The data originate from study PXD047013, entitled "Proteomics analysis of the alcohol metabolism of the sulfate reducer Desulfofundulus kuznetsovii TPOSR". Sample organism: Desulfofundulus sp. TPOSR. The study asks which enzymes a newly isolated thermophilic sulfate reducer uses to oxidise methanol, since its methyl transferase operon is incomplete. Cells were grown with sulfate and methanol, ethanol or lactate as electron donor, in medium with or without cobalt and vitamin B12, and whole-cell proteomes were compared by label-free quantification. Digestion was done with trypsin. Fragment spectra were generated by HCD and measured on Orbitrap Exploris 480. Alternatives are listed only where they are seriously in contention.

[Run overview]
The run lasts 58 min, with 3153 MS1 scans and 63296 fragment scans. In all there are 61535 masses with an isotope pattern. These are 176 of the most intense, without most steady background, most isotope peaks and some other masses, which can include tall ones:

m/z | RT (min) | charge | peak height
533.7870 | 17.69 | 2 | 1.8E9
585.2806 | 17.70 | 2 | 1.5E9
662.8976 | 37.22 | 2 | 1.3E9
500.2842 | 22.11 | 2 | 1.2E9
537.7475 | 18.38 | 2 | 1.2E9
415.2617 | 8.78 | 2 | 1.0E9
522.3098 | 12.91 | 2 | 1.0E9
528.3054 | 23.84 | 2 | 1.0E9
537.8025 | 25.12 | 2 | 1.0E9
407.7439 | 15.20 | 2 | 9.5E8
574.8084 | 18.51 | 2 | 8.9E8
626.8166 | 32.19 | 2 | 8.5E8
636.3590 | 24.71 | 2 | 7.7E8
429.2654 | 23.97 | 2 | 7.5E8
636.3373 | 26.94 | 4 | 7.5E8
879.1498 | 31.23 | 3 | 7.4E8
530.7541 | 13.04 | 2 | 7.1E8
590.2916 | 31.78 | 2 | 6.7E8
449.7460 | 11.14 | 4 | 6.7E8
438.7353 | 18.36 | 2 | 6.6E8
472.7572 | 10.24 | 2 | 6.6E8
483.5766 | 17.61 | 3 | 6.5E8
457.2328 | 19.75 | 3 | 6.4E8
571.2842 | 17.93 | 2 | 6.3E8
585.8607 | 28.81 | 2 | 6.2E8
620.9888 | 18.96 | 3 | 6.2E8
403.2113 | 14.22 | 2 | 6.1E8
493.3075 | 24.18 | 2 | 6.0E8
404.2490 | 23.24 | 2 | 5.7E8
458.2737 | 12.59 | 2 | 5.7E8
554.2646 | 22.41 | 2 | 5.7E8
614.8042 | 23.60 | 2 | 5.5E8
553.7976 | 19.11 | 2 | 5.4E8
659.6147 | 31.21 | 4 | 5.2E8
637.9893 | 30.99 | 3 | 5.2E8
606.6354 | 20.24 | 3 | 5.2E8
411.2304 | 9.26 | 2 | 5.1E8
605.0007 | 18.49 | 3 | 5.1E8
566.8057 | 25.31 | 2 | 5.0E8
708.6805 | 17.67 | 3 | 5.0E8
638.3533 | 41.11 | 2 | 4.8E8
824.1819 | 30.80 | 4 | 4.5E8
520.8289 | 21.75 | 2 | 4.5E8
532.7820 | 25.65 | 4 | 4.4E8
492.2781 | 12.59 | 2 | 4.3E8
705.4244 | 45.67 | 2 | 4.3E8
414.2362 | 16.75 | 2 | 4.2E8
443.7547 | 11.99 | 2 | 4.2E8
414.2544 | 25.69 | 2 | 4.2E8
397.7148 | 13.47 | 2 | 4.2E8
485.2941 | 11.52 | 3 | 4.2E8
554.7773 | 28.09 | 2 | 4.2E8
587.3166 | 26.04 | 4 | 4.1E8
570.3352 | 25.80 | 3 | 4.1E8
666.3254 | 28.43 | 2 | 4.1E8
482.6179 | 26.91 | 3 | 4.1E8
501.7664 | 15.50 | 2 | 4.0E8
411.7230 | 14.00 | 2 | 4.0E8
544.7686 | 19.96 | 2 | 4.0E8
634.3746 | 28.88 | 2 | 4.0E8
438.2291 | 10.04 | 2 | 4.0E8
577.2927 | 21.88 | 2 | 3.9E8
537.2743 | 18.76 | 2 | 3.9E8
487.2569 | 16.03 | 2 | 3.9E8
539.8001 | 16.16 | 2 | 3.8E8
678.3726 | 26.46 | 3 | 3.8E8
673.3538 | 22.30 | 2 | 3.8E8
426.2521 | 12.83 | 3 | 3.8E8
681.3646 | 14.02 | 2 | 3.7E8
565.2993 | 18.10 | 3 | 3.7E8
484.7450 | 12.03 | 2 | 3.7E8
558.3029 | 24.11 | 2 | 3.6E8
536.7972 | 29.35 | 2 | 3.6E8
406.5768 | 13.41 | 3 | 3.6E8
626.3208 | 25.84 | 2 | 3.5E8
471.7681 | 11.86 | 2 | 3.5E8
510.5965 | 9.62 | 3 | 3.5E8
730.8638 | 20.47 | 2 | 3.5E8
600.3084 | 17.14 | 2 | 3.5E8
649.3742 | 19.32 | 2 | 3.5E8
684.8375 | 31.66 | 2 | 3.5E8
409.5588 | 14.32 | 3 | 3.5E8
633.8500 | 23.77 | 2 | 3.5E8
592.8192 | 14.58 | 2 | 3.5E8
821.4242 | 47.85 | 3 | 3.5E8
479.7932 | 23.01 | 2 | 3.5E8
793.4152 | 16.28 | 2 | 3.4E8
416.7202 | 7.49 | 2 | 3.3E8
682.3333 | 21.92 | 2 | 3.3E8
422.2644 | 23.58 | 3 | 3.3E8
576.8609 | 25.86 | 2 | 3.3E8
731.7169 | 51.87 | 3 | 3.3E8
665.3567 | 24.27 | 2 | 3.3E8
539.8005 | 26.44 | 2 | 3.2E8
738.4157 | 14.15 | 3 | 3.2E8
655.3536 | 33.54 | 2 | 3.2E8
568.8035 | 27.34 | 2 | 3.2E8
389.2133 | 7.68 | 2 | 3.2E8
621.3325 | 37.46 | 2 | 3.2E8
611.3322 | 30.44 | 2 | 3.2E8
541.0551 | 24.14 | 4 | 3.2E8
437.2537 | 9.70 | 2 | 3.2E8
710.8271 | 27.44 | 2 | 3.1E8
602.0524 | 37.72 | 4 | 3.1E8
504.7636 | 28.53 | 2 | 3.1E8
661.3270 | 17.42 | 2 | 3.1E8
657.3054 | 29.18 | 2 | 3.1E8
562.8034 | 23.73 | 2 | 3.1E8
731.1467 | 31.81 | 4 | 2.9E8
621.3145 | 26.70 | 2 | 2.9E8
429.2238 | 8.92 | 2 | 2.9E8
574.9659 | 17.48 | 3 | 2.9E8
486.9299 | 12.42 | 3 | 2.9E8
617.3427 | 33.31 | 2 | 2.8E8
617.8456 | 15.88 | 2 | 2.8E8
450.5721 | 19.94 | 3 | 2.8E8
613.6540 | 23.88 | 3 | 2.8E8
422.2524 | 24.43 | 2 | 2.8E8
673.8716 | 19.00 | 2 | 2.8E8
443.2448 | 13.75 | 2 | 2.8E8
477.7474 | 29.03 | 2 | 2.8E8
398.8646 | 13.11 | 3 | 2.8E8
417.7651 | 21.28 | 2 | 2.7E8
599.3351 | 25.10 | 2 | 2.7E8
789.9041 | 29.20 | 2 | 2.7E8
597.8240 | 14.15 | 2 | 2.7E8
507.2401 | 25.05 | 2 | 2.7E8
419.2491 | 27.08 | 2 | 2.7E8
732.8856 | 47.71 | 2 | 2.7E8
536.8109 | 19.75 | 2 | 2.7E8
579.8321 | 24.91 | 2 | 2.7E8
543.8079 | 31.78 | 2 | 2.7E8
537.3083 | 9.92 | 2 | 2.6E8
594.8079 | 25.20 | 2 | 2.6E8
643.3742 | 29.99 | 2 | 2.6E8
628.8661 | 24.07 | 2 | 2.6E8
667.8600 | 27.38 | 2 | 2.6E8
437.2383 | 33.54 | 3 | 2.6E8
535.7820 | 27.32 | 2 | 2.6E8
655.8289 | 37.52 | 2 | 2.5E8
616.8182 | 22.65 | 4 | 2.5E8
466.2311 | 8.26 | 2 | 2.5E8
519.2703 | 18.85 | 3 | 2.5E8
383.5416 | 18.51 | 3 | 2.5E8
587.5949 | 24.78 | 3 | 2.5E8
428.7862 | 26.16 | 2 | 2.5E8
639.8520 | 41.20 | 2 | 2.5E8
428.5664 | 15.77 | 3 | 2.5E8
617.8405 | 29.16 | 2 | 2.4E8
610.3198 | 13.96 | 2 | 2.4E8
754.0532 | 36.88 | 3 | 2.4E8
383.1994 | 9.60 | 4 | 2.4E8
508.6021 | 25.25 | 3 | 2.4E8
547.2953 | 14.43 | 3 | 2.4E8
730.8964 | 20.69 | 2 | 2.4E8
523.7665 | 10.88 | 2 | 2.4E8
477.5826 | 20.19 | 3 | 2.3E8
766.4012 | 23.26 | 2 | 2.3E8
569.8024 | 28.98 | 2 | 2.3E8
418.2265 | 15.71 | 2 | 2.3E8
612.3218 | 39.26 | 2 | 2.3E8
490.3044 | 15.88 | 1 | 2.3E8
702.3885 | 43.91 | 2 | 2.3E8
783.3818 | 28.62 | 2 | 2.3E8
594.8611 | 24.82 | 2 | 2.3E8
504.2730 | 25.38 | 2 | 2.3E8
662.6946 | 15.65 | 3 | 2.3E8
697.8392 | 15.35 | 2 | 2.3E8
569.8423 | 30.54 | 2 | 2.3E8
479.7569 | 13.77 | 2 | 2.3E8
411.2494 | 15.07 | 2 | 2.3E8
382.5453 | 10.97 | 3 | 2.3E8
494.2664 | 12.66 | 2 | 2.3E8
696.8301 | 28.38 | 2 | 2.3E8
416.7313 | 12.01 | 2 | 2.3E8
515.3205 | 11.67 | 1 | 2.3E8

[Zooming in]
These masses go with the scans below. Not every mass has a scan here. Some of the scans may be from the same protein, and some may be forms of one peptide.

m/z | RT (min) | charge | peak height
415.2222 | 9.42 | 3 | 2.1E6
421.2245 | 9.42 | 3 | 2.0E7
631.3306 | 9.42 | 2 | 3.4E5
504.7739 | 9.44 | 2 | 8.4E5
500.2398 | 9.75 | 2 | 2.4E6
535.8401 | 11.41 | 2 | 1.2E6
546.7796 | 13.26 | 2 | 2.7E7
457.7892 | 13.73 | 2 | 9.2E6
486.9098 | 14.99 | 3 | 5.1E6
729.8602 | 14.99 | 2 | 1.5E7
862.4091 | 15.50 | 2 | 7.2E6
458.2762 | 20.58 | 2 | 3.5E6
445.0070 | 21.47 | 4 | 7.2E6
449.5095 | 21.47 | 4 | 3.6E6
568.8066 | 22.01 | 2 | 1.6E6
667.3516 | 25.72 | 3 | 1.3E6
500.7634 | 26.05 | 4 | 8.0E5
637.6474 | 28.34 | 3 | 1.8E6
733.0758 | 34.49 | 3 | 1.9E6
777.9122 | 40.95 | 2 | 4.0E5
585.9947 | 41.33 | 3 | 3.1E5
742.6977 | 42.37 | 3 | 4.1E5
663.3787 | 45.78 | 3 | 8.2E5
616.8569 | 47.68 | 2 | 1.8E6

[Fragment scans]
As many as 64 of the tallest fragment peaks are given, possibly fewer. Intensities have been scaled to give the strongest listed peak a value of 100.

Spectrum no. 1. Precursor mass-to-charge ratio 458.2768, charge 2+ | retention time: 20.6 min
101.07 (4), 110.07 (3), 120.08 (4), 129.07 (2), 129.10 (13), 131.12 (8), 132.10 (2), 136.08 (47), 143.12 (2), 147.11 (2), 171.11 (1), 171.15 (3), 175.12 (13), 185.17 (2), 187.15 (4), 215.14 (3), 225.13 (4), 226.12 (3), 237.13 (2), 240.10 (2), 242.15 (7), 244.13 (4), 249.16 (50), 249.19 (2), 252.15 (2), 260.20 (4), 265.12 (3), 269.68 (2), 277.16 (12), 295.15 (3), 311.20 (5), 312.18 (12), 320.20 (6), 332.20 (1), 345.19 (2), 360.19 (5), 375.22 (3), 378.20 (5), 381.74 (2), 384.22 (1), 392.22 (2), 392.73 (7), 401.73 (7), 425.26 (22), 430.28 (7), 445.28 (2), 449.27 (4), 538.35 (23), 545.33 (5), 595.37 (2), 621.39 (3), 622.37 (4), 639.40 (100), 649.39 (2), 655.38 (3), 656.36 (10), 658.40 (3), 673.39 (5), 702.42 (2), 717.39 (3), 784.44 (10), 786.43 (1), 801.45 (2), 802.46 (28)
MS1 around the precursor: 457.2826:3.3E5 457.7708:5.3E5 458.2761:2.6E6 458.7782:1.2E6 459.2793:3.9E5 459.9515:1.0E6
Likeliest peptide: LYTLLHR (firm, 99%)
Assigned peaks: 175.12 = y_1, 312.18 = y_2, 425.26 = y_3, 538.35 = y_4, 269.68 = y_4^2, 639.40 = y_5, 320.20 = y_5^2, 802.46 = y_6, 401.73 = y_6^2, 277.16 = b_2, 378.20 = b_3, 295.15 = y_2-17, 621.39 = y_5-18, 622.37 = y_5-17, 311.20 = y_5-18^2, 784.44 = y_6-18, 392.73 = y_6-18^2, 360.19 = b_3-18, 249.16 = a_2, 449.27 = precursor-18^2, 187.15 = internal TL-28, 215.14 = internal TL, 237.13 = internal YT-28, 265.12 = internal YT, 110.07 = imm. H, 136.08 = imm. Y

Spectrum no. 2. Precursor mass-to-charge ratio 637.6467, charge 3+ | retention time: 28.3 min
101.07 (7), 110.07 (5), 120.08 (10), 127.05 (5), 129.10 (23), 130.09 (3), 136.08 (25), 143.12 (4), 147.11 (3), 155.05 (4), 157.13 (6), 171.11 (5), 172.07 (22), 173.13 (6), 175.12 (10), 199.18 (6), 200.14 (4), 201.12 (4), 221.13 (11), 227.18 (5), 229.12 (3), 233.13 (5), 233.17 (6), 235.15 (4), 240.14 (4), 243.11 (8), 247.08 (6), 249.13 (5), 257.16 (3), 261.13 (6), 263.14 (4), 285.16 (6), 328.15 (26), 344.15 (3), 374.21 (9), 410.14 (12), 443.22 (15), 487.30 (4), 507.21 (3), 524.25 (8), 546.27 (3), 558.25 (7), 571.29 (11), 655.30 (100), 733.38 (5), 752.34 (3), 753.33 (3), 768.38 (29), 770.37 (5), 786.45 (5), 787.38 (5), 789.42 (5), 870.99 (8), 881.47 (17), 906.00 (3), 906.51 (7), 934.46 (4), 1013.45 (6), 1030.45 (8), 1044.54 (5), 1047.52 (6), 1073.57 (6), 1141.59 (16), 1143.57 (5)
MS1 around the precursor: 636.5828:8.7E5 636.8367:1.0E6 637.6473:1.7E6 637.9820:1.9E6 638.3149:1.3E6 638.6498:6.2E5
Likeliest peptide: GNLNQAGDPYLLPDMHR (firm, 99%)
Assigned peaks: 175.12 = y_1, 443.22 = y_3, 558.25 = y_4, 655.30 = y_5, 328.15 = y_5^2, 768.38 = y_6, 881.47 = y_7, 1044.54 = y_8, 1141.59 = y_9, 571.29 = y_9^2, 172.07 = b_2, 285.16 = b_3, 1030.45 = b_10, 155.05 = b_2-17, 752.34 = b_8-18, 257.16 = a_3, 199.18 = internal LL-28, 227.18 = internal LL, 233.13 = internal PY-28, 243.11 = internal NQ, 247.08 = internal DM, 261.13 = internal PY, 374.21 = internal PYL, 101.07 = imm. Q, 110.07 = imm. H, 136.08 = imm. Y

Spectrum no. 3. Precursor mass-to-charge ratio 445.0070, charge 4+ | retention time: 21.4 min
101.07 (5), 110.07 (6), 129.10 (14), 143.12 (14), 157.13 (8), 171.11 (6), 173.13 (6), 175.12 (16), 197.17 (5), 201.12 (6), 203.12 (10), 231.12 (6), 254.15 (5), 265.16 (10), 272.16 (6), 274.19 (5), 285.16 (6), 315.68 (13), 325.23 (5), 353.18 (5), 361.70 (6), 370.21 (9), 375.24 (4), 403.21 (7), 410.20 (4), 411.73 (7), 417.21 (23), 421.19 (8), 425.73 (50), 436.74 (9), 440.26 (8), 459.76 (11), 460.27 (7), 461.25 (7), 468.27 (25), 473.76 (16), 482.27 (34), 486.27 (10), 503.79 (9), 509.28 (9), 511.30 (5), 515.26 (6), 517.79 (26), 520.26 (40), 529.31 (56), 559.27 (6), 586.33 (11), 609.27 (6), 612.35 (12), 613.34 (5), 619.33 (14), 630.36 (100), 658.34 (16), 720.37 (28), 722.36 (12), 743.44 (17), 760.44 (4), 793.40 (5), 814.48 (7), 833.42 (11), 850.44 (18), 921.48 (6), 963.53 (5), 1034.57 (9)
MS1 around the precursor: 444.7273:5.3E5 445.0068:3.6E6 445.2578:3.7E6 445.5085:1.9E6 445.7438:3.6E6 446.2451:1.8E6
Likeliest peptide: KILHDDQLAITAT(-h2o)TVR (good, 85%) / KILHDDQLAITATT(-h2o)VR (speculative, 5%)
Same sequence; the site is what is uncertain.
Assigned peaks for the first candidate: 175.12 = y_1, 274.19 = y_2, 375.24 = y_3, 529.31 = y_5, 265.16 = y_5^2, 630.36 = y_6, 315.68 = y_6^2, 743.44 = y_7, 814.48 = y_8, 203.12 = b_5^3, 361.70 = b_6^2, 850.44 = b_7, 425.73 = b_7^2, 963.53 = b_8, 482.27 = b_8^2, 1034.57 = b_9, 517.79 = b_9^2, 440.26 = y_4-18, 511.30 = y_5-18, 612.35 = y_6-18, 353.18 = b_6-17^2, 833.42 = b_7-17, 417.21 = b_7-17^2, 473.76 = b_8-17^2, 509.28 = b_9-17^2, 173.13 = internal TV-28, 201.12 = internal TV, 101.07 = imm. Q, 110.07 = imm. H

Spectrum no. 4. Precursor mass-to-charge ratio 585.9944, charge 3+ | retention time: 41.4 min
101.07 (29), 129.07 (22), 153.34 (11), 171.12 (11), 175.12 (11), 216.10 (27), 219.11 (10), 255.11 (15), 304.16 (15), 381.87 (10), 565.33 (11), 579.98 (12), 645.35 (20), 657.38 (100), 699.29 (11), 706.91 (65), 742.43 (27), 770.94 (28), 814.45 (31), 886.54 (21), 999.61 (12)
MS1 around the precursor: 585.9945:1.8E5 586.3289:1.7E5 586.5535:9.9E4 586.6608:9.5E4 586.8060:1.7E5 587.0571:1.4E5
Likeliest peptide: GASGAVGQEILKVLEER (firm, 99%)
Assigned peaks: 175.12 = y_1, 304.16 = y_2, 645.35 = y_5, 886.54 = y_7, 999.61 = y_8, 657.38 = y_11^2, 706.91 = y_12^2, 742.43 = y_13^2, 770.94 = y_14^2, 814.45 = y_15^2, 129.07 = b_2, 216.10 = b_3, 255.11 = b_4-18, 101.07 = a_2, 579.98 = precursor-18^3

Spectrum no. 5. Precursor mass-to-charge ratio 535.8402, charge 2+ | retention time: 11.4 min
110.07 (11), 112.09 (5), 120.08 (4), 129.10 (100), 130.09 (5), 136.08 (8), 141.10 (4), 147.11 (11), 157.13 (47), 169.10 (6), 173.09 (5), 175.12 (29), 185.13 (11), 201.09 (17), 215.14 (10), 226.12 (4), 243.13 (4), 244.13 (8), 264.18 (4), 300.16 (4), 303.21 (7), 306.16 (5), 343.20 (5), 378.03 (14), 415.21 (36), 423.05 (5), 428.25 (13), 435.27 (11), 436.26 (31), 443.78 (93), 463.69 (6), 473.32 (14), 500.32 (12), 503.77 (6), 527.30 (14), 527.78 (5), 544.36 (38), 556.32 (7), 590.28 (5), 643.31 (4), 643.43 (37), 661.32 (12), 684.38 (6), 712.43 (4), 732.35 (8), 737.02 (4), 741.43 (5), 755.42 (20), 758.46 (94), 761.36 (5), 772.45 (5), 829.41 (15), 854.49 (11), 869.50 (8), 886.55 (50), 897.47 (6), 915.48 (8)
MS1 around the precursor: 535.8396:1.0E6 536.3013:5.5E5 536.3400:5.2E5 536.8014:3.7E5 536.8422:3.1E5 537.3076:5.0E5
Likeliest peptide: AIKDVAGIKR (firm, 99%)
Assigned peaks: 175.12 = y_1, 303.21 = y_2, 473.32 = y_4, 544.36 = y_5, 643.43 = y_6, 758.46 = y_7, 886.55 = y_8, 443.78 = y_8^2, 500.32 = y_9^2, 185.13 = b_2, 428.25 = b_4, 741.43 = y_7-17, 435.27 = y_8-17^2, 157.13 = a_2, 244.13 = internal KD, 343.20 = internal KDV, 112.09 = imm. R-17

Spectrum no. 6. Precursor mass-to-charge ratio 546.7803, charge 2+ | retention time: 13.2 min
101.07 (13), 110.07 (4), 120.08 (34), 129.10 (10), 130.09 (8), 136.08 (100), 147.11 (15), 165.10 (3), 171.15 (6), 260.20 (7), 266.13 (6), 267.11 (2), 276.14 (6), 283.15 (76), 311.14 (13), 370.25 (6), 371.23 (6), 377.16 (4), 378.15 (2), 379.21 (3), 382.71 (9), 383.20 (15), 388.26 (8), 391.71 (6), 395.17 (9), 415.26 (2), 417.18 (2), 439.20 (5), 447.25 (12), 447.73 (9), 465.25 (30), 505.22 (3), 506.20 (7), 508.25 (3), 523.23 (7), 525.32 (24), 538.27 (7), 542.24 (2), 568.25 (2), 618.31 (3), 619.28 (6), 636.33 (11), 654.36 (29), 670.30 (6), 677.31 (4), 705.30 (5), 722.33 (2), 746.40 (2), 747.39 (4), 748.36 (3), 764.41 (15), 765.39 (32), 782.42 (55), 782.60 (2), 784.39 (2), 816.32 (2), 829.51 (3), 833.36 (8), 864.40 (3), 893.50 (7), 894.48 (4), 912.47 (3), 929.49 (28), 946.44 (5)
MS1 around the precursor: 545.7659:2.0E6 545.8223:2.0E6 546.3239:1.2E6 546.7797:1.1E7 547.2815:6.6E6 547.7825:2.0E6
Likeliest peptide: YFQEHQLK (firm, 99%)
Assigned peaks: 147.11 = y_1, 260.20 = y_2, 388.26 = y_3, 525.32 = y_4, 654.36 = y_5, 782.42 = y_6, 391.71 = y_6^2, 929.49 = y_7, 465.25 = y_7^2, 311.14 = b_2, 439.20 = b_3, 568.25 = b_4, 705.30 = b_5, 833.36 = b_6, 417.18 = b_6^2, 946.44 = b_7, 129.10 = y_1-18, 130.09 = y_1-17, 370.25 = y_3-18, 371.23 = y_3-17, 764.41 = y_6-18, 765.39 = y_6-17, 382.71 = y_6-18^2, 383.20 = y_6-17^2, 912.47 = y_7-17, 283.15 = a_2, 677.31 = a_5, 538.27 = precursor-17^2, 266.13 = internal HQ, 267.11 = internal EH, 276.14 = internal FQ, 377.16 = internal QEH-18, 379.21 = internal HQL, 395.17 = internal QEH, 508.25 = internal EHQL, 523.23 = internal QEHQ, 542.24 = internal FQEH, 101.07 = imm. Q, 110.07 = imm. H, 120.08 = imm. F, 136.08 = imm. Y

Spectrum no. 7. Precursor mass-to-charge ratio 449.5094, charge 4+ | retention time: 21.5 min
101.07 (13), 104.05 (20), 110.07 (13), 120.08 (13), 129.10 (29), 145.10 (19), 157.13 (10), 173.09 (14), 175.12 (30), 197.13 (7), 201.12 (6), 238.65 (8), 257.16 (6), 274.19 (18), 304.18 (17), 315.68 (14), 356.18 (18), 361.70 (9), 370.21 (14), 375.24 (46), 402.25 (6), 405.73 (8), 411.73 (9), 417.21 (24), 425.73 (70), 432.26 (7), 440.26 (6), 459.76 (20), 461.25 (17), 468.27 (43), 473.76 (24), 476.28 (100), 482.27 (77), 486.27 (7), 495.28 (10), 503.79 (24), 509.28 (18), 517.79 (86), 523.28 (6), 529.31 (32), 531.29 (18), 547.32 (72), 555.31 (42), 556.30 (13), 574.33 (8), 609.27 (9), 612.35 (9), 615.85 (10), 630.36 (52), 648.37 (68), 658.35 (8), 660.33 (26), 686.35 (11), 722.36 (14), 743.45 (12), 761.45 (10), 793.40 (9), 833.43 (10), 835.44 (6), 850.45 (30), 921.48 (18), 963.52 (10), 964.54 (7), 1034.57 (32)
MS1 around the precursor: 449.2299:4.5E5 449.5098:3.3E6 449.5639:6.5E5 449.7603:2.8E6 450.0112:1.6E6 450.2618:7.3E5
Relative to scan 3, this peptide measures about 18.01 Da heavier. Shared peaks include that scan's b_7^2, b_8, b_8^2, b_9, b_9^2, y_1, y_2 and y_3. Moved by the same mass: scan 3's y_5 to 547.32, y_6 to 648.37, y_7 to 761.45.
Likeliest peptide: KILHDDQLAITATTVR (firm, 99%)
Assigned peaks: 175.12 = y_1, 274.19 = y_2, 375.24 = y_3, 476.28 = y_4, 238.65 = y_4^2, 547.32 = y_5, 648.37 = y_6, 761.45 = y_7, 361.70 = b_6^2, 850.45 = b_7, 425.73 = b_7^2, 963.52 = b_8, 482.27 = b_8^2, 1034.57 = b_9, 517.79 = b_9^2, 574.33 = b_10^2, 257.16 = y_2-17, 529.31 = y_5-18, 630.36 = y_6-18, 315.68 = y_6-18^2, 743.45 = y_7-18, 833.43 = b_7-17, 417.21 = b_7-17^2, 473.76 = b_8-17^2, 509.28 = b_9-17^2, 615.85 = b_11-18^2, 145.10 = internal TA-28, 173.09 = internal TA, 201.12 = internal TV, 101.07 = imm. Q, 110.07 = imm. H
Probable second peptide in the scan: RFPPGMEEQVR, charge 3, m/z 449.23; its peaks: 304.18 = b_2, 402.25 = y_3, 531.29 = y_4, 555.31 = b_5, 660.33 = y_5, 686.35 = b_6

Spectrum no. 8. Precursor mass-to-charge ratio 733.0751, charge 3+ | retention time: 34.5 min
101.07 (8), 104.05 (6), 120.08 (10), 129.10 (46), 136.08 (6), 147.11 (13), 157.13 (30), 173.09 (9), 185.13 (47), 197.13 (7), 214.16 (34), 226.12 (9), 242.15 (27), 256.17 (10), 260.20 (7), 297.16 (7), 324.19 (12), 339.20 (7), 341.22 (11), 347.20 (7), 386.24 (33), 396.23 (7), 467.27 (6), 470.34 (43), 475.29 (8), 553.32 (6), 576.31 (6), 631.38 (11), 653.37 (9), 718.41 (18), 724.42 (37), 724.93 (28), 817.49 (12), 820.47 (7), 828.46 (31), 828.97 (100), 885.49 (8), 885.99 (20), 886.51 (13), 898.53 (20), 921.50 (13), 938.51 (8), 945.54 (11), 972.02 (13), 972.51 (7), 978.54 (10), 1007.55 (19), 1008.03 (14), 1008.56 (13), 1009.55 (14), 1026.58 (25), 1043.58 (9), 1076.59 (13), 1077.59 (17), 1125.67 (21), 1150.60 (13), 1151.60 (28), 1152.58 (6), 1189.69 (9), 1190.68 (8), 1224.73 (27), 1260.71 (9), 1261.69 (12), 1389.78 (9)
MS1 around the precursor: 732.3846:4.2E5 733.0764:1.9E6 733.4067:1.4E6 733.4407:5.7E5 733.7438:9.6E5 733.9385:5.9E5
Likeliest peptide: LAATANPGLQALMQVSGVKAEK (firm, 99%)
Assigned peaks: 147.11 = y_1, 347.20 = y_3, 475.29 = y_4, 631.38 = y_6, 718.41 = y_7, 817.49 = y_8, 945.54 = y_9, 1076.59 = y_10, 1189.69 = y_11, 1260.71 = y_12, 828.46 = y_16^2, 885.49 = y_17^2, 185.13 = b_2, 256.17 = b_3, 1008.56 = b_11, 129.10 = y_1-18, 339.20 = b_4-18, 157.13 = a_2, 396.23 = internal PGLQ, 467.27 = internal PGLQA, 101.07 = imm. Q, 104.05 = imm. M, 1077.59 = y_10+i

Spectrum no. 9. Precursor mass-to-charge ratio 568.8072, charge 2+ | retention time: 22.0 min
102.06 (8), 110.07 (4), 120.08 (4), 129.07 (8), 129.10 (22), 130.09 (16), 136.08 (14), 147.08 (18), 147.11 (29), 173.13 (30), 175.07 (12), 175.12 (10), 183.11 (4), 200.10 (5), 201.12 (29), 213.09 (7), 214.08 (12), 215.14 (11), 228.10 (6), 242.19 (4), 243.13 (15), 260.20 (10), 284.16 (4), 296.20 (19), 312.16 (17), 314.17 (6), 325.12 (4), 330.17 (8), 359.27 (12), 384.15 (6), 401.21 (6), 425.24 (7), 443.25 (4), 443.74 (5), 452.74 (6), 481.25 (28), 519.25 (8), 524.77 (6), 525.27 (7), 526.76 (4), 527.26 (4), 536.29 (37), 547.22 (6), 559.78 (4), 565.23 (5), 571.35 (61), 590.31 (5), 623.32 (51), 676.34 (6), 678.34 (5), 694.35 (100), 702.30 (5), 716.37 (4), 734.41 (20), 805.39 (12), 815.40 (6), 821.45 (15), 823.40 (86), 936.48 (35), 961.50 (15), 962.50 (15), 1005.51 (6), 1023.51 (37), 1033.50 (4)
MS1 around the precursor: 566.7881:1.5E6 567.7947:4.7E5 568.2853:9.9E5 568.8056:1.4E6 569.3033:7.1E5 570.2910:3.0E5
Likeliest peptide: LSLEASPTYR (good, 90%)
Assigned peaks: 175.12 = y_1, 536.29 = y_4, 623.32 = y_5, 694.35 = y_6, 823.40 = y_7, 936.48 = y_8, 1023.51 = y_9, 201.12 = b_2, 443.25 = b_4, 519.25 = y_4-17, 676.34 = y_6-18, 805.39 = y_7-18, 1005.51 = y_9-18, 183.11 = b_2-18, 296.20 = b_3-18, 425.24 = b_4-18, 173.13 = a_2, 215.14 = internal LE-28, 243.13 = internal LE, 312.16 = internal SLE-18, 314.17 = internal LEA, 330.17 = internal SLE, 401.21 = internal SLEA, 102.06 = imm. E, 136.08 = imm. Y

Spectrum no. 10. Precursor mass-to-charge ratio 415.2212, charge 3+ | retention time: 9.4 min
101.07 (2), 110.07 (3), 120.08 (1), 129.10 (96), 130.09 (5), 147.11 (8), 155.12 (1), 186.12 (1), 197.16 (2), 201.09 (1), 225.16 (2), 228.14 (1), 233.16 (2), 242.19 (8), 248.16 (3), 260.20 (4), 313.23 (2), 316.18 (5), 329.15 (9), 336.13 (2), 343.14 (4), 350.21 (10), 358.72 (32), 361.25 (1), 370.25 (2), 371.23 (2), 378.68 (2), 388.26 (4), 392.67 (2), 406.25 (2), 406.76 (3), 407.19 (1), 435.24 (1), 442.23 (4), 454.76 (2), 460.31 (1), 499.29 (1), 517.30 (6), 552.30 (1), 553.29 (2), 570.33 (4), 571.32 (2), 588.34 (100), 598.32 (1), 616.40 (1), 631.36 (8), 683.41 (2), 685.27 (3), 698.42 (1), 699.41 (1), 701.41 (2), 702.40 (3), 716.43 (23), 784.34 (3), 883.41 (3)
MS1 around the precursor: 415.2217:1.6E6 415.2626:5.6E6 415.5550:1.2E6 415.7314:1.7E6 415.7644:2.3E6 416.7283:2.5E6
Likeliest peptide: (pyro)-ESHPHDVVITK (speculative, 35%)
Assigned peaks: 147.11 = y_1, 248.16 = y_2, 361.25 = y_3, 460.31 = y_4, 454.76 = y_8^2, 336.13 = b_3, 685.27 = b_6, 343.14 = b_6^2, 784.34 = b_7, 392.67 = b_7^2, 883.41 = b_8, 129.10 = y_1-18, 130.09 = y_1-17, 110.07 = imm. H

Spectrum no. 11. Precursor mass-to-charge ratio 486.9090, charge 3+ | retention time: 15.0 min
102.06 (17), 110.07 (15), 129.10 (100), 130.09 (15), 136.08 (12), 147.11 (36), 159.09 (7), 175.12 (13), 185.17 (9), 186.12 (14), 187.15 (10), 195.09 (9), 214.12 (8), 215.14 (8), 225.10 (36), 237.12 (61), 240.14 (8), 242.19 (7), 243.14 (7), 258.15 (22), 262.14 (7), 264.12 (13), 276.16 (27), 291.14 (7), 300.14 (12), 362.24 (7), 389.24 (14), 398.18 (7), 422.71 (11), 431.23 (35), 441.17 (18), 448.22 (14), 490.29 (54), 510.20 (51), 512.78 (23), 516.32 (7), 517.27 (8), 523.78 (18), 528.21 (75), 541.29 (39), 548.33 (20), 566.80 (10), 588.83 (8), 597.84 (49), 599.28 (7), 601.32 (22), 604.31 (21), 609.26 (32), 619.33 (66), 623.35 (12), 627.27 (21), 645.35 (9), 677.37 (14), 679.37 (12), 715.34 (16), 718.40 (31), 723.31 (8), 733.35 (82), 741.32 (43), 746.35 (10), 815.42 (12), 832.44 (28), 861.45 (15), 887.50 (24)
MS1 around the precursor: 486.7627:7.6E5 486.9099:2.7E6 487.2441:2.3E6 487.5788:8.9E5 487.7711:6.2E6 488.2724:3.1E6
Likeliest peptide: SHSESVNVETIEK (firm, 99%)
Assigned peaks: 147.11 = y_1, 276.16 = y_2, 389.24 = y_3, 490.29 = y_4, 619.33 = y_5, 718.40 = y_6, 832.44 = y_7, 225.10 = b_2, 441.17 = b_4, 528.21 = b_5, 627.27 = b_6, 741.32 = b_7, 129.10 = y_1-18, 130.09 = y_1-17, 258.15 = y_2-18, 601.32 = y_5-18, 815.42 = y_7-17, 510.20 = b_5-18, 609.26 = b_6-18, 723.31 = b_7-18, 599.28 = a_6, 186.12 = internal VN-28, 187.15 = internal TI-28, 214.12 = internal VN, 215.14 = internal TI, 243.14 = internal IE, 102.06 = imm. E, 110.07 = imm. H
Probable second peptide in the scan: LKEGVWDK, charge 2, m/z 487.77; its peaks: 242.19 = b_2, 262.14 = y_2, 448.22 = y_3, 604.31 = y_5, 733.35 = y_6, 861.45 = y_7

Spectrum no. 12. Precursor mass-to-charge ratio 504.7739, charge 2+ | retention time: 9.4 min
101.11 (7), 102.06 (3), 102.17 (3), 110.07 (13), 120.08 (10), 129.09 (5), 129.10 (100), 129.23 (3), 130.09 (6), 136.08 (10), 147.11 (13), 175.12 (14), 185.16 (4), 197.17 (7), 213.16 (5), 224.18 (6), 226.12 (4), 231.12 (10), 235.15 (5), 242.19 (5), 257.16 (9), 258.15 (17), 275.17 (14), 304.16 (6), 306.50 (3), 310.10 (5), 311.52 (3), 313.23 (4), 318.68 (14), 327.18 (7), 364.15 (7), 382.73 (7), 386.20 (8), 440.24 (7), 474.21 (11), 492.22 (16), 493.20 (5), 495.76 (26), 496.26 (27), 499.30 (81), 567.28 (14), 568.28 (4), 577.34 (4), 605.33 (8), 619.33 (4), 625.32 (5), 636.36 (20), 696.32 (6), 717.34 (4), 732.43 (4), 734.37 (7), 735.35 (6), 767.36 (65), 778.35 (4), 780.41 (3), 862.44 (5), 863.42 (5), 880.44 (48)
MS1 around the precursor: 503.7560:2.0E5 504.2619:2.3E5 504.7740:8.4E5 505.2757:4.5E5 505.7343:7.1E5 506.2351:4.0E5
Likeliest peptide: KLAEYEQK (firm, 99%)
Assigned peaks: 147.11 = y_1, 275.17 = y_2, 567.28 = y_4, 696.32 = y_5, 767.36 = y_6, 880.44 = y_7, 242.19 = b_2, 313.23 = b_3, 605.33 = b_5, 734.37 = b_6, 862.44 = b_7, 129.10 = y_1-18, 130.09 = y_1-17, 257.16 = y_2-18, 258.15 = y_2-17, 386.20 = y_3-18, 863.42 = y_7-17, 224.18 = b_2-18, 717.34 = b_6-17, 101.11 = a_1, 495.76 = precursor-18^2, 496.26 = precursor-17^2, 364.15 = internal AEY, 493.20 = internal AEYE, 102.06 = imm. E, 136.08 = imm. Y

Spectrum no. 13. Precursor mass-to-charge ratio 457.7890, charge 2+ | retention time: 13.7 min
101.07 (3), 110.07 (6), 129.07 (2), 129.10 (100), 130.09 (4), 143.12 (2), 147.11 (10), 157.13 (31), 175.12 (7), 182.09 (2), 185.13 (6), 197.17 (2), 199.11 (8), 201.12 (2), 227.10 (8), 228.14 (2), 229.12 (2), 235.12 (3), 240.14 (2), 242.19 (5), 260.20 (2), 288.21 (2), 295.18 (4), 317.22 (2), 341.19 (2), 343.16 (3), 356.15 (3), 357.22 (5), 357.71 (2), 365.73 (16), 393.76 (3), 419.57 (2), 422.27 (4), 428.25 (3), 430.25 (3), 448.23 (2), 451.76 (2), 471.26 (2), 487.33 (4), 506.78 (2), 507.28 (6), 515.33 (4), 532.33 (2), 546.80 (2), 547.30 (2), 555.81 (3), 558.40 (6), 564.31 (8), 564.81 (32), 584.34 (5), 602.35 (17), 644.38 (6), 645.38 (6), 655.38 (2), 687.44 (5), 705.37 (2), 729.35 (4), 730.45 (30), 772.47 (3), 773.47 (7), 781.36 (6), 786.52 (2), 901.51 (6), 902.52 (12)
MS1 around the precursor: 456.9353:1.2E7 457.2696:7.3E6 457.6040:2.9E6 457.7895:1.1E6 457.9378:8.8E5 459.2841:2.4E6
Compared with scan 5, this peptide measures about 156.10 Da lighter. Recurring here: that scan's b_2 and b_4. Shifted by that mass: that scan's y_2 to 147.11 (y_1 here), y_4 to 317.22 (y_3 here), y_6 to 487.33 (y_5 here), y_7 to 602.35 (y_6 here), y_8 to 730.45 (y_7 here).
Likeliest peptide: AIKDVAGIK (firm, 99%)
Assigned peaks: 147.11 = y_1, 260.20 = y_2, 317.22 = y_3, 487.33 = y_5, 602.35 = y_6, 730.45 = y_7, 365.73 = y_7^2, 422.27 = y_8^2, 185.13 = b_2, 428.25 = b_4, 655.38 = b_7, 129.10 = y_1-18, 130.09 = y_1-17, 584.34 = y_6-18, 357.22 = y_7-17^2, 157.13 = a_2, 228.14 = internal VAG, 343.16 = internal DVAG
Probable second peptide in the scan: LKPEEKENLLR, charge 3, m/z 456.93; its peaks: 175.12 = y_1, 242.19 = b_2, 288.21 = y_2, 515.33 = y_4, 644.38 = y_5, 772.47 = y_6, 901.51 = y_7

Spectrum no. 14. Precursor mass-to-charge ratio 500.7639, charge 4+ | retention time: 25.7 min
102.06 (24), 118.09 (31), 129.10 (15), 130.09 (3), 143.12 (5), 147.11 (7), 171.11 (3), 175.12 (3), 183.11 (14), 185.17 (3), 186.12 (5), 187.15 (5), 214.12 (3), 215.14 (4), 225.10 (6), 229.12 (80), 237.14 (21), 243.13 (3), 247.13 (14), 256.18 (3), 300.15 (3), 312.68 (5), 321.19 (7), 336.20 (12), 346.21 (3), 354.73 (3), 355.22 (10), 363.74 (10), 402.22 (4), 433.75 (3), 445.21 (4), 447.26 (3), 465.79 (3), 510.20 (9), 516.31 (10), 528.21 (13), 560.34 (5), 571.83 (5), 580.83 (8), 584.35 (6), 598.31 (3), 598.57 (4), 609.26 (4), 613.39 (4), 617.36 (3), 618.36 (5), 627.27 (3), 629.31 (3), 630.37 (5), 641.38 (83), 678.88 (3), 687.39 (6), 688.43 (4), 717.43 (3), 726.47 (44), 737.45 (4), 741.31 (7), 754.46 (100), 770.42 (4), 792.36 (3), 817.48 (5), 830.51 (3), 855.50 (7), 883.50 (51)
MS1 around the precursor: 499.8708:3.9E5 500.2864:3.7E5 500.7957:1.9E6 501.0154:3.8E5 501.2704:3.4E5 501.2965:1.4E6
Relative to scan 11, this peptide measures about 541.32 Da heavier. Recurring here: that scan's b_2, b_5, b_6, b_7 and y_1. Moved by the same mass: scan 11's y_2 to 817.48 (y_7 here).
Likeliest peptide: SHSESVNVETIEKLTAQK (firm, 99%)
Assigned peaks: 147.11 = y_1, 346.21 = y_3, 447.26 = y_4, 560.34 = y_5, 817.48 = y_7, 465.79 = y_8^2, 516.31 = y_9^2, 580.83 = y_10^2, 630.37 = y_11^2, 687.39 = y_12^2, 225.10 = b_2, 528.21 = b_5, 627.27 = b_6, 741.31 = b_7, 129.10 = y_1-18, 130.09 = y_1-17, 571.83 = y_10-18^2, 678.88 = y_12-17^2, 510.20 = b_5-18, 609.26 = b_6-18, 102.06 = imm. E

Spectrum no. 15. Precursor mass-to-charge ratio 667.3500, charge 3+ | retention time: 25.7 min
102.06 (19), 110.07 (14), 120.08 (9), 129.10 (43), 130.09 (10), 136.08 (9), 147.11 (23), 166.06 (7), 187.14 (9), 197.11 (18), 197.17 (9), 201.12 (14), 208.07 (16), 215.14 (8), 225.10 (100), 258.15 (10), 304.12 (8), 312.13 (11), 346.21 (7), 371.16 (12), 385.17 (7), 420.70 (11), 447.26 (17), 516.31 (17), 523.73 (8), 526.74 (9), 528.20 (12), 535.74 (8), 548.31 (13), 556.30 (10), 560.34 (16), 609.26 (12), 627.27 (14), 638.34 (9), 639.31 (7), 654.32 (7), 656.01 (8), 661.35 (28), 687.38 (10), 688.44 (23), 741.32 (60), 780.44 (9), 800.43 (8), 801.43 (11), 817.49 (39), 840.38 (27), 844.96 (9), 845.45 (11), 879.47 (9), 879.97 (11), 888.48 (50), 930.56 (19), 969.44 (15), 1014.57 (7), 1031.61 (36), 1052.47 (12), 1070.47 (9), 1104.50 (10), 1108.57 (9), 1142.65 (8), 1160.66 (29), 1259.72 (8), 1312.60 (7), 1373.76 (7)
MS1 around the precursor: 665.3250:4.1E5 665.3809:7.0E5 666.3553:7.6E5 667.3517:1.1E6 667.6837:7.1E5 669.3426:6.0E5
The same neutral mass as scan 14, in a different charge state and at about the same time. The peaks in common include scan 14's b_7, y_1, y_3, y_4, y_5, y_7, y_9^2 and y_12^2.
Likeliest peptide: SHSESVNVETIEKLTAQK (firm, 99%)
Assigned peaks: 147.11 = y_1, 346.21 = y_3, 447.26 = y_4, 560.34 = y_5, 688.44 = y_6, 817.49 = y_7, 930.56 = y_8, 1031.61 = y_9, 516.31 = y_9^2, 1160.66 = y_10, 1259.72 = y_11, 1373.76 = y_12, 687.38 = y_12^2, 780.44 = y_14^2, 844.96 = y_15^2, 888.48 = y_16^2, 638.34 = y_17^3, 225.10 = b_2, 312.13 = b_3, 528.20 = b_5, 627.27 = b_6, 741.32 = b_7, 371.16 = b_7^2, 840.38 = b_8, 420.70 = b_8^2, 969.44 = b_9, 1070.47 = b_10, 535.74 = b_10^2, 1312.60 = b_12, 129.10 = y_1-18, 130.09 = y_1-17, 258.15 = y_2-17, 1014.57 = y_9-17, 1142.65 = y_10-18, 879.47 = y_16-18^2, 879.97 = y_16-17^2, 609.26 = b_6-18, 1052.47 = b_10-18, 526.74 = b_10-18^2, 197.11 = a_2, 661.35 = precursor-18^3, 187.14 = internal TI-28, 215.14 = internal TI, 304.12 = internal SES, 102.06 = imm. E, 110.07 = imm. H, 845.45 = y_15^2+i

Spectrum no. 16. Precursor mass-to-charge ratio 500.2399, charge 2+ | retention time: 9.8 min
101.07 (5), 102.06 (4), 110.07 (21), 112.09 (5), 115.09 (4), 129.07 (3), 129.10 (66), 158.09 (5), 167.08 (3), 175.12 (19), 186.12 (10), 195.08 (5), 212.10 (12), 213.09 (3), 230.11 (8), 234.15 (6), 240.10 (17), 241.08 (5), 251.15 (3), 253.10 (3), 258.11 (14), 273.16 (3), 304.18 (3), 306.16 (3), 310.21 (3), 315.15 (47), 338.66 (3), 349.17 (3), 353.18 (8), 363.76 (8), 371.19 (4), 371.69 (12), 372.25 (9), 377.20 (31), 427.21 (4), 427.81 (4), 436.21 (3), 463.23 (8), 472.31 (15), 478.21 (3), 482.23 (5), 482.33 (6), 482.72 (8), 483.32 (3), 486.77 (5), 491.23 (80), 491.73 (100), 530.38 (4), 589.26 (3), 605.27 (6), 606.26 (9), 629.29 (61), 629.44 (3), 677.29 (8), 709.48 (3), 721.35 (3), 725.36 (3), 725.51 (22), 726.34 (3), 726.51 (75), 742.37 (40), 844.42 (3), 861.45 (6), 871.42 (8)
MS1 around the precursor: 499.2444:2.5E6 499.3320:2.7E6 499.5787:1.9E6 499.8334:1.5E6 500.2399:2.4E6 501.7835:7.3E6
Likeliest peptide: QEIHDAMR (firm, 99%)
Assigned peaks: 175.12 = y_1, 306.16 = y_2, 377.20 = y_3, 629.29 = y_5, 315.15 = y_5^2, 742.37 = y_6, 371.69 = y_6^2, 871.42 = y_7, 436.21 = y_7^2, 258.11 = b_2, 371.19 = b_3, 158.09 = y_1-17, 427.21 = y_7-18^2, 240.10 = b_2-18, 241.08 = b_2-17, 353.18 = b_3-18, 605.27 = b_5-18, 606.26 = b_5-17, 677.29 = b_6-17, 338.66 = b_6-18^2, 101.07 = a_1, 230.11 = a_2, 491.23 = precursor-18^2, 491.73 = precursor-17^2, 251.15 = internal IH, 253.10 = internal HD, 102.06 = imm. E, 110.07 = imm. H, 112.09 = imm. R-17

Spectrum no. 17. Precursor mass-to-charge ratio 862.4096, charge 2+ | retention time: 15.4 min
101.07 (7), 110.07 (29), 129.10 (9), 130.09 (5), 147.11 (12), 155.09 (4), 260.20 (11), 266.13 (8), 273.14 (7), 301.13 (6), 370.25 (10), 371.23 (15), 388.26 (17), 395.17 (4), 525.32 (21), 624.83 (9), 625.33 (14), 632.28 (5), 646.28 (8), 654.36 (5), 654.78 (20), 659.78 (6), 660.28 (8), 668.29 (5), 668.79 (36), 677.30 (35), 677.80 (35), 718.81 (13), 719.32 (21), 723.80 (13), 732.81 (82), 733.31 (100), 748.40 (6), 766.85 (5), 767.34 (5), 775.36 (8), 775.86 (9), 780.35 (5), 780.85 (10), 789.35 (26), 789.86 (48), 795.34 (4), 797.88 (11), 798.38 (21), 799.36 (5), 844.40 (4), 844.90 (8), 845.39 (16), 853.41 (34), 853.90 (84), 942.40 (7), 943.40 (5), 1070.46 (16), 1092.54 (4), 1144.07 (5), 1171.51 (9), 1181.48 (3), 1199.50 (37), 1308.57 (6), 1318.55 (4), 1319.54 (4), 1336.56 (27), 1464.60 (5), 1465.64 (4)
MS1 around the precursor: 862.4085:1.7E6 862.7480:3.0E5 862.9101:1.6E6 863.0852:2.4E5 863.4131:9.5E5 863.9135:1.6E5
Relative to scan 6, the neutral mass is about 631.26 Da heavier. Shared peaks include that scan's y_1, y_2, y_3, y_4 and y_5. Moved by the same mass: scan 6's b_2 to 942.40 (b_8 here), b_3 to 1070.46 (b_9 here), b_4 to 1199.50 (b_10 here), b_5 to 1336.56 (b_11 here), b_6 to 1464.60 (b_12 here).
Likeliest peptide: EGSSDRYFQEHQLK (firm, 99%)
Assigned peaks: 147.11 = y_1, 260.20 = y_2, 388.26 = y_3, 525.32 = y_4, 654.36 = y_5, 1092.54 = y_8, 624.83 = y_9^2, 797.88 = y_13^2, 795.34 = b_7, 942.40 = b_8, 1070.46 = b_9, 1199.50 = b_10, 1336.56 = b_11, 668.79 = b_11^2, 1464.60 = b_12, 732.81 = b_12^2, 789.35 = b_13^2, 129.10 = y_1-18, 130.09 = y_1-17, 370.25 = y_3-18, 371.23 = y_3-17, 1181.48 = b_10-18, 1318.55 = b_11-18, 1319.54 = b_11-17, 659.78 = b_11-18^2, 660.28 = b_11-17^2, 723.80 = b_12-18^2, 780.35 = b_13-18^2, 780.85 = b_13-17^2, 767.34 = a_7, 1171.51 = a_10, 1308.57 = a_11, 853.41 = precursor-18^2, 853.90 = precursor-17^2, 266.13 = internal HQ, 395.17 = internal QEH, 101.07 = imm. Q, 110.07 = imm. H, 733.31 = b_12^2+i, 789.86 = b_13^2+i

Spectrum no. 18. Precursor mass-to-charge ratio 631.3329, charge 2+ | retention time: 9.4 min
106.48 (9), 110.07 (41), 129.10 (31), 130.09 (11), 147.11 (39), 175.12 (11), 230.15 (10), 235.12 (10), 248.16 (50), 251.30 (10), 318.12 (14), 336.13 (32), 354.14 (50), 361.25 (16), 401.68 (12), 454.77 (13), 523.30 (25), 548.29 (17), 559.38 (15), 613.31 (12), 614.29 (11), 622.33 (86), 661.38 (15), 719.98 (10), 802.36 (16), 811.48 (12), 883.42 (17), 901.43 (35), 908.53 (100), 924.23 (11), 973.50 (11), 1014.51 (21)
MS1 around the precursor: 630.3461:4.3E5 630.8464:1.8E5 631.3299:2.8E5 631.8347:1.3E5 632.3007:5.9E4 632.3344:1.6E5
Likeliest peptide: ESHPHDVVITK (firm, 99%)
Assigned peaks: 147.11 = y_1, 248.16 = y_2, 361.25 = y_3, 559.38 = y_5, 811.48 = y_7, 908.53 = y_8, 454.77 = y_8^2, 523.30 = y_9^2, 354.14 = b_3, 802.36 = b_7, 401.68 = b_7^2, 901.43 = b_8, 1014.51 = b_9, 129.10 = y_1-18, 130.09 = y_1-17, 230.15 = y_2-18, 336.13 = b_3-18, 622.33 = precursor-18^2, 235.12 = internal HP, 548.29 = internal PHDVV, 110.07 = imm. H

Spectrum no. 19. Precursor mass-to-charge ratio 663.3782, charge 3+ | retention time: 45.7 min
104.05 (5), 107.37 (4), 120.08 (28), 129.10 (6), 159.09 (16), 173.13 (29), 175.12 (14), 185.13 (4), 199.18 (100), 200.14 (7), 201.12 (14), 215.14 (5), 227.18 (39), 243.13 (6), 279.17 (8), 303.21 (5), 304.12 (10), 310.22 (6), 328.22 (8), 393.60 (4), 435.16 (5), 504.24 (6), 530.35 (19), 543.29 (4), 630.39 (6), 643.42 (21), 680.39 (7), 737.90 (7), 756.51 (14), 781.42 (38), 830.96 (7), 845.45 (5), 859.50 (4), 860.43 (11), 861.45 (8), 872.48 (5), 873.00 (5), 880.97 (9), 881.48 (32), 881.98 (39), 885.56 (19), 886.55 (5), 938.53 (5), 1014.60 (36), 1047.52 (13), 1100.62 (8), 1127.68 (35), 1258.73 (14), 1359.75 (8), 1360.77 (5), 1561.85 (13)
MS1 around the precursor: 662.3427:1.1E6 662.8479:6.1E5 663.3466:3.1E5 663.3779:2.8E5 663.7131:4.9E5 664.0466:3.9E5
Likeliest peptide: no reliable match

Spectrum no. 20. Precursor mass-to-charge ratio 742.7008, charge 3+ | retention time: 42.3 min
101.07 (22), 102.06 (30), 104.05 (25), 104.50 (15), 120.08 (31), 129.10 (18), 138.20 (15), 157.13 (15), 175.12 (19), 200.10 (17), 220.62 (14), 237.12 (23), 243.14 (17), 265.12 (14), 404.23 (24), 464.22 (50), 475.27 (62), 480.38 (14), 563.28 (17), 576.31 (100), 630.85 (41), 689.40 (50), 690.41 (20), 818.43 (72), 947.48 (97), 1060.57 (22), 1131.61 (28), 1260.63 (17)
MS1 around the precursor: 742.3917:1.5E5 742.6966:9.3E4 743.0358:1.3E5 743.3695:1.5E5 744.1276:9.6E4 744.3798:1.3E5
Likeliest peptide: TYQAVSGAGMEAIEELTAQTR (firm, 99%)
Assigned peaks: 175.12 = y_1, 404.23 = y_3, 475.27 = y_4, 576.31 = y_5, 689.40 = y_6, 818.43 = y_7, 947.48 = y_8, 1060.57 = y_9, 1131.61 = y_10, 1260.63 = y_11, 265.12 = b_2, 464.22 = b_4, 563.28 = b_5, 237.12 = a_2, 200.10 = internal QA, 243.14 = internal IE, 101.07 = imm. Q, 102.06 = imm. E, 104.05 = imm. M

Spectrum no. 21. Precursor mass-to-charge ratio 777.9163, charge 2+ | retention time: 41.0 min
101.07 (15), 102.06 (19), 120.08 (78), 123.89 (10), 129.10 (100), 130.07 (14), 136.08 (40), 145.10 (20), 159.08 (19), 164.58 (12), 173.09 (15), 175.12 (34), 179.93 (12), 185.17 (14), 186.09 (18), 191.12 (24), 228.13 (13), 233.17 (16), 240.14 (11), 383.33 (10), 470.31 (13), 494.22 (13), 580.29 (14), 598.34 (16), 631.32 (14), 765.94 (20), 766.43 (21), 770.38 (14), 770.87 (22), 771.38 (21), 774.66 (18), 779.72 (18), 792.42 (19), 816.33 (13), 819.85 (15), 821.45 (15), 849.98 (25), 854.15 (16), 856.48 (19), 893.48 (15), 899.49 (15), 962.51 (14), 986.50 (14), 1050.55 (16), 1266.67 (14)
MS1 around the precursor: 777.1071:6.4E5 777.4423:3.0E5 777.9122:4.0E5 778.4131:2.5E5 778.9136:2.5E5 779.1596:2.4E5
Likeliest peptide: unknown

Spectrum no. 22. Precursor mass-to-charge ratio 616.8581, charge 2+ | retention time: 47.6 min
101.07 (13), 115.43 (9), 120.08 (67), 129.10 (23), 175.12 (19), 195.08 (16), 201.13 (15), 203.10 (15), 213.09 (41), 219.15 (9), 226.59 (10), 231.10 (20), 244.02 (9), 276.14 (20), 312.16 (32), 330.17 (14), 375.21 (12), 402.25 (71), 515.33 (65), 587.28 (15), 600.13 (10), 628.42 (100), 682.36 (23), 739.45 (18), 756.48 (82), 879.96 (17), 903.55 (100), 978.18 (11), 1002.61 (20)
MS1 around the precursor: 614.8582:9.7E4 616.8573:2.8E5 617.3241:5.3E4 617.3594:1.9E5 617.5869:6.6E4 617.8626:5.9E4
Likeliest peptide: ETVFQLIGGLR (firm, 99%)
Assigned peaks: 175.12 = y_1, 402.25 = y_4, 515.33 = y_5, 628.42 = y_6, 756.48 = y_7, 903.55 = y_8, 1002.61 = y_9, 231.10 = b_2, 330.17 = b_3, 739.45 = y_7-17, 213.09 = b_2-18, 312.16 = b_3-18, 587.28 = b_5-18, 203.10 = a_2, 201.13 = internal TV, 276.14 = internal FQ, 375.21 = internal VFQ, 101.07 = imm. Q, 120.08 = imm. F

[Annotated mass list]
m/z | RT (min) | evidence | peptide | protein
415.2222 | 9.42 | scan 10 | (pyro)-ESHPHDVVITK (only a guess) | guaB, if the peptide is right
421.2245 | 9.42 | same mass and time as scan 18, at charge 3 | ESHPHDVVITK | guaB
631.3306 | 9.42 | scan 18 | ESHPHDVVITK | guaB
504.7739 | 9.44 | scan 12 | KLAEYEQK | Single-stranded-DNA-specific exonuclease RecJ (A0A1M6LXP3)
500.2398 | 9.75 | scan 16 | QEIHDAMR | Radical SAM core domain-containing protein (A0A1M6D8U2)
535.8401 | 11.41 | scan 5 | AIKDVAGIKR | asd
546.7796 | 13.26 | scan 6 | YFQEHQLK | guaB
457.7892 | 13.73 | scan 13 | AIKDVAGIK | asd
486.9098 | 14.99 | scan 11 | SHSESVNVETIEK | asd
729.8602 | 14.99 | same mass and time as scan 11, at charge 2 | SHSESVNVETIEK | asd
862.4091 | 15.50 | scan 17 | EGSSDRYFQEHQLK | guaB
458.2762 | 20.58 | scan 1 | LYTLLHR | Single-stranded-DNA-specific exonuclease RecJ (A0A1M6LXP3)
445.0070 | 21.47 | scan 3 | KILHDDQLAITAT(-h2o)TVR (site uncertain) | asd
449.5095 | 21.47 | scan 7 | KILHDDQLAITATTVR | asd
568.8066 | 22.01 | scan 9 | LSLEASPTYR | Single-stranded-DNA-specific exonuclease RecJ (A0A1M6LXP3)
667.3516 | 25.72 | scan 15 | SHSESVNVETIEKLTAQK | asd
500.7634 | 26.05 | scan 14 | SHSESVNVETIEKLTAQK | asd
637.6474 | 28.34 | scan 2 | GNLNQAGDPYLLPDMHR | Single-stranded-DNA-specific exonuclease RecJ (A0A1M6LXP3)
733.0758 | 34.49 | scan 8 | LAATANPGLQALMQVSGVKAEK | Single-stranded-DNA-specific exonuclease RecJ (A0A1M6LXP3)
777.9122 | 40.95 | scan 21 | no label | -
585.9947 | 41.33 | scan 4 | GASGAVGQEILKVLEER | asd
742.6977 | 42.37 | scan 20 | TYQAVSGAGMEAIEELTAQTR | asd
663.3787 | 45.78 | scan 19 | no label | -
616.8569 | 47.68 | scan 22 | ETVFQLIGGLR | guaB

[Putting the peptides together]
- Scans 1, 2, 8, 9 and 12: 5 peptides of Single-stranded-DNA-specific exonuclease RecJ (SAMN02745219_03269, A0A1M6LXP3, Desulfofundulus thermosubterraneus). These scans cover residues 54-70, 257-278, 621-628, 832-838 and 917-926 of its 960 residues.
- Scans 3, 4, 5, 7, 11, 13, 14, 15 and 20: 7 peptides of Aspartate-semialdehyde dehydrogenase (asd, A0A1M6B6U7, Desulfofundulus thermosubterraneus). These scans cover residues 8-24, 137-146, 151-171, 217-232 and 238-255 of its 338 residues.
- Scans 6, 17, 18 and 22: 4 peptides of Inosine-5'-monophosphate dehydrogenase (guaB, A0A1M6CIL3, Desulfofundulus thermosubterraneus). These scans cover residues 397-410, 428-438 and 468-478 of its 486 residues. Scan 10 may belong here too.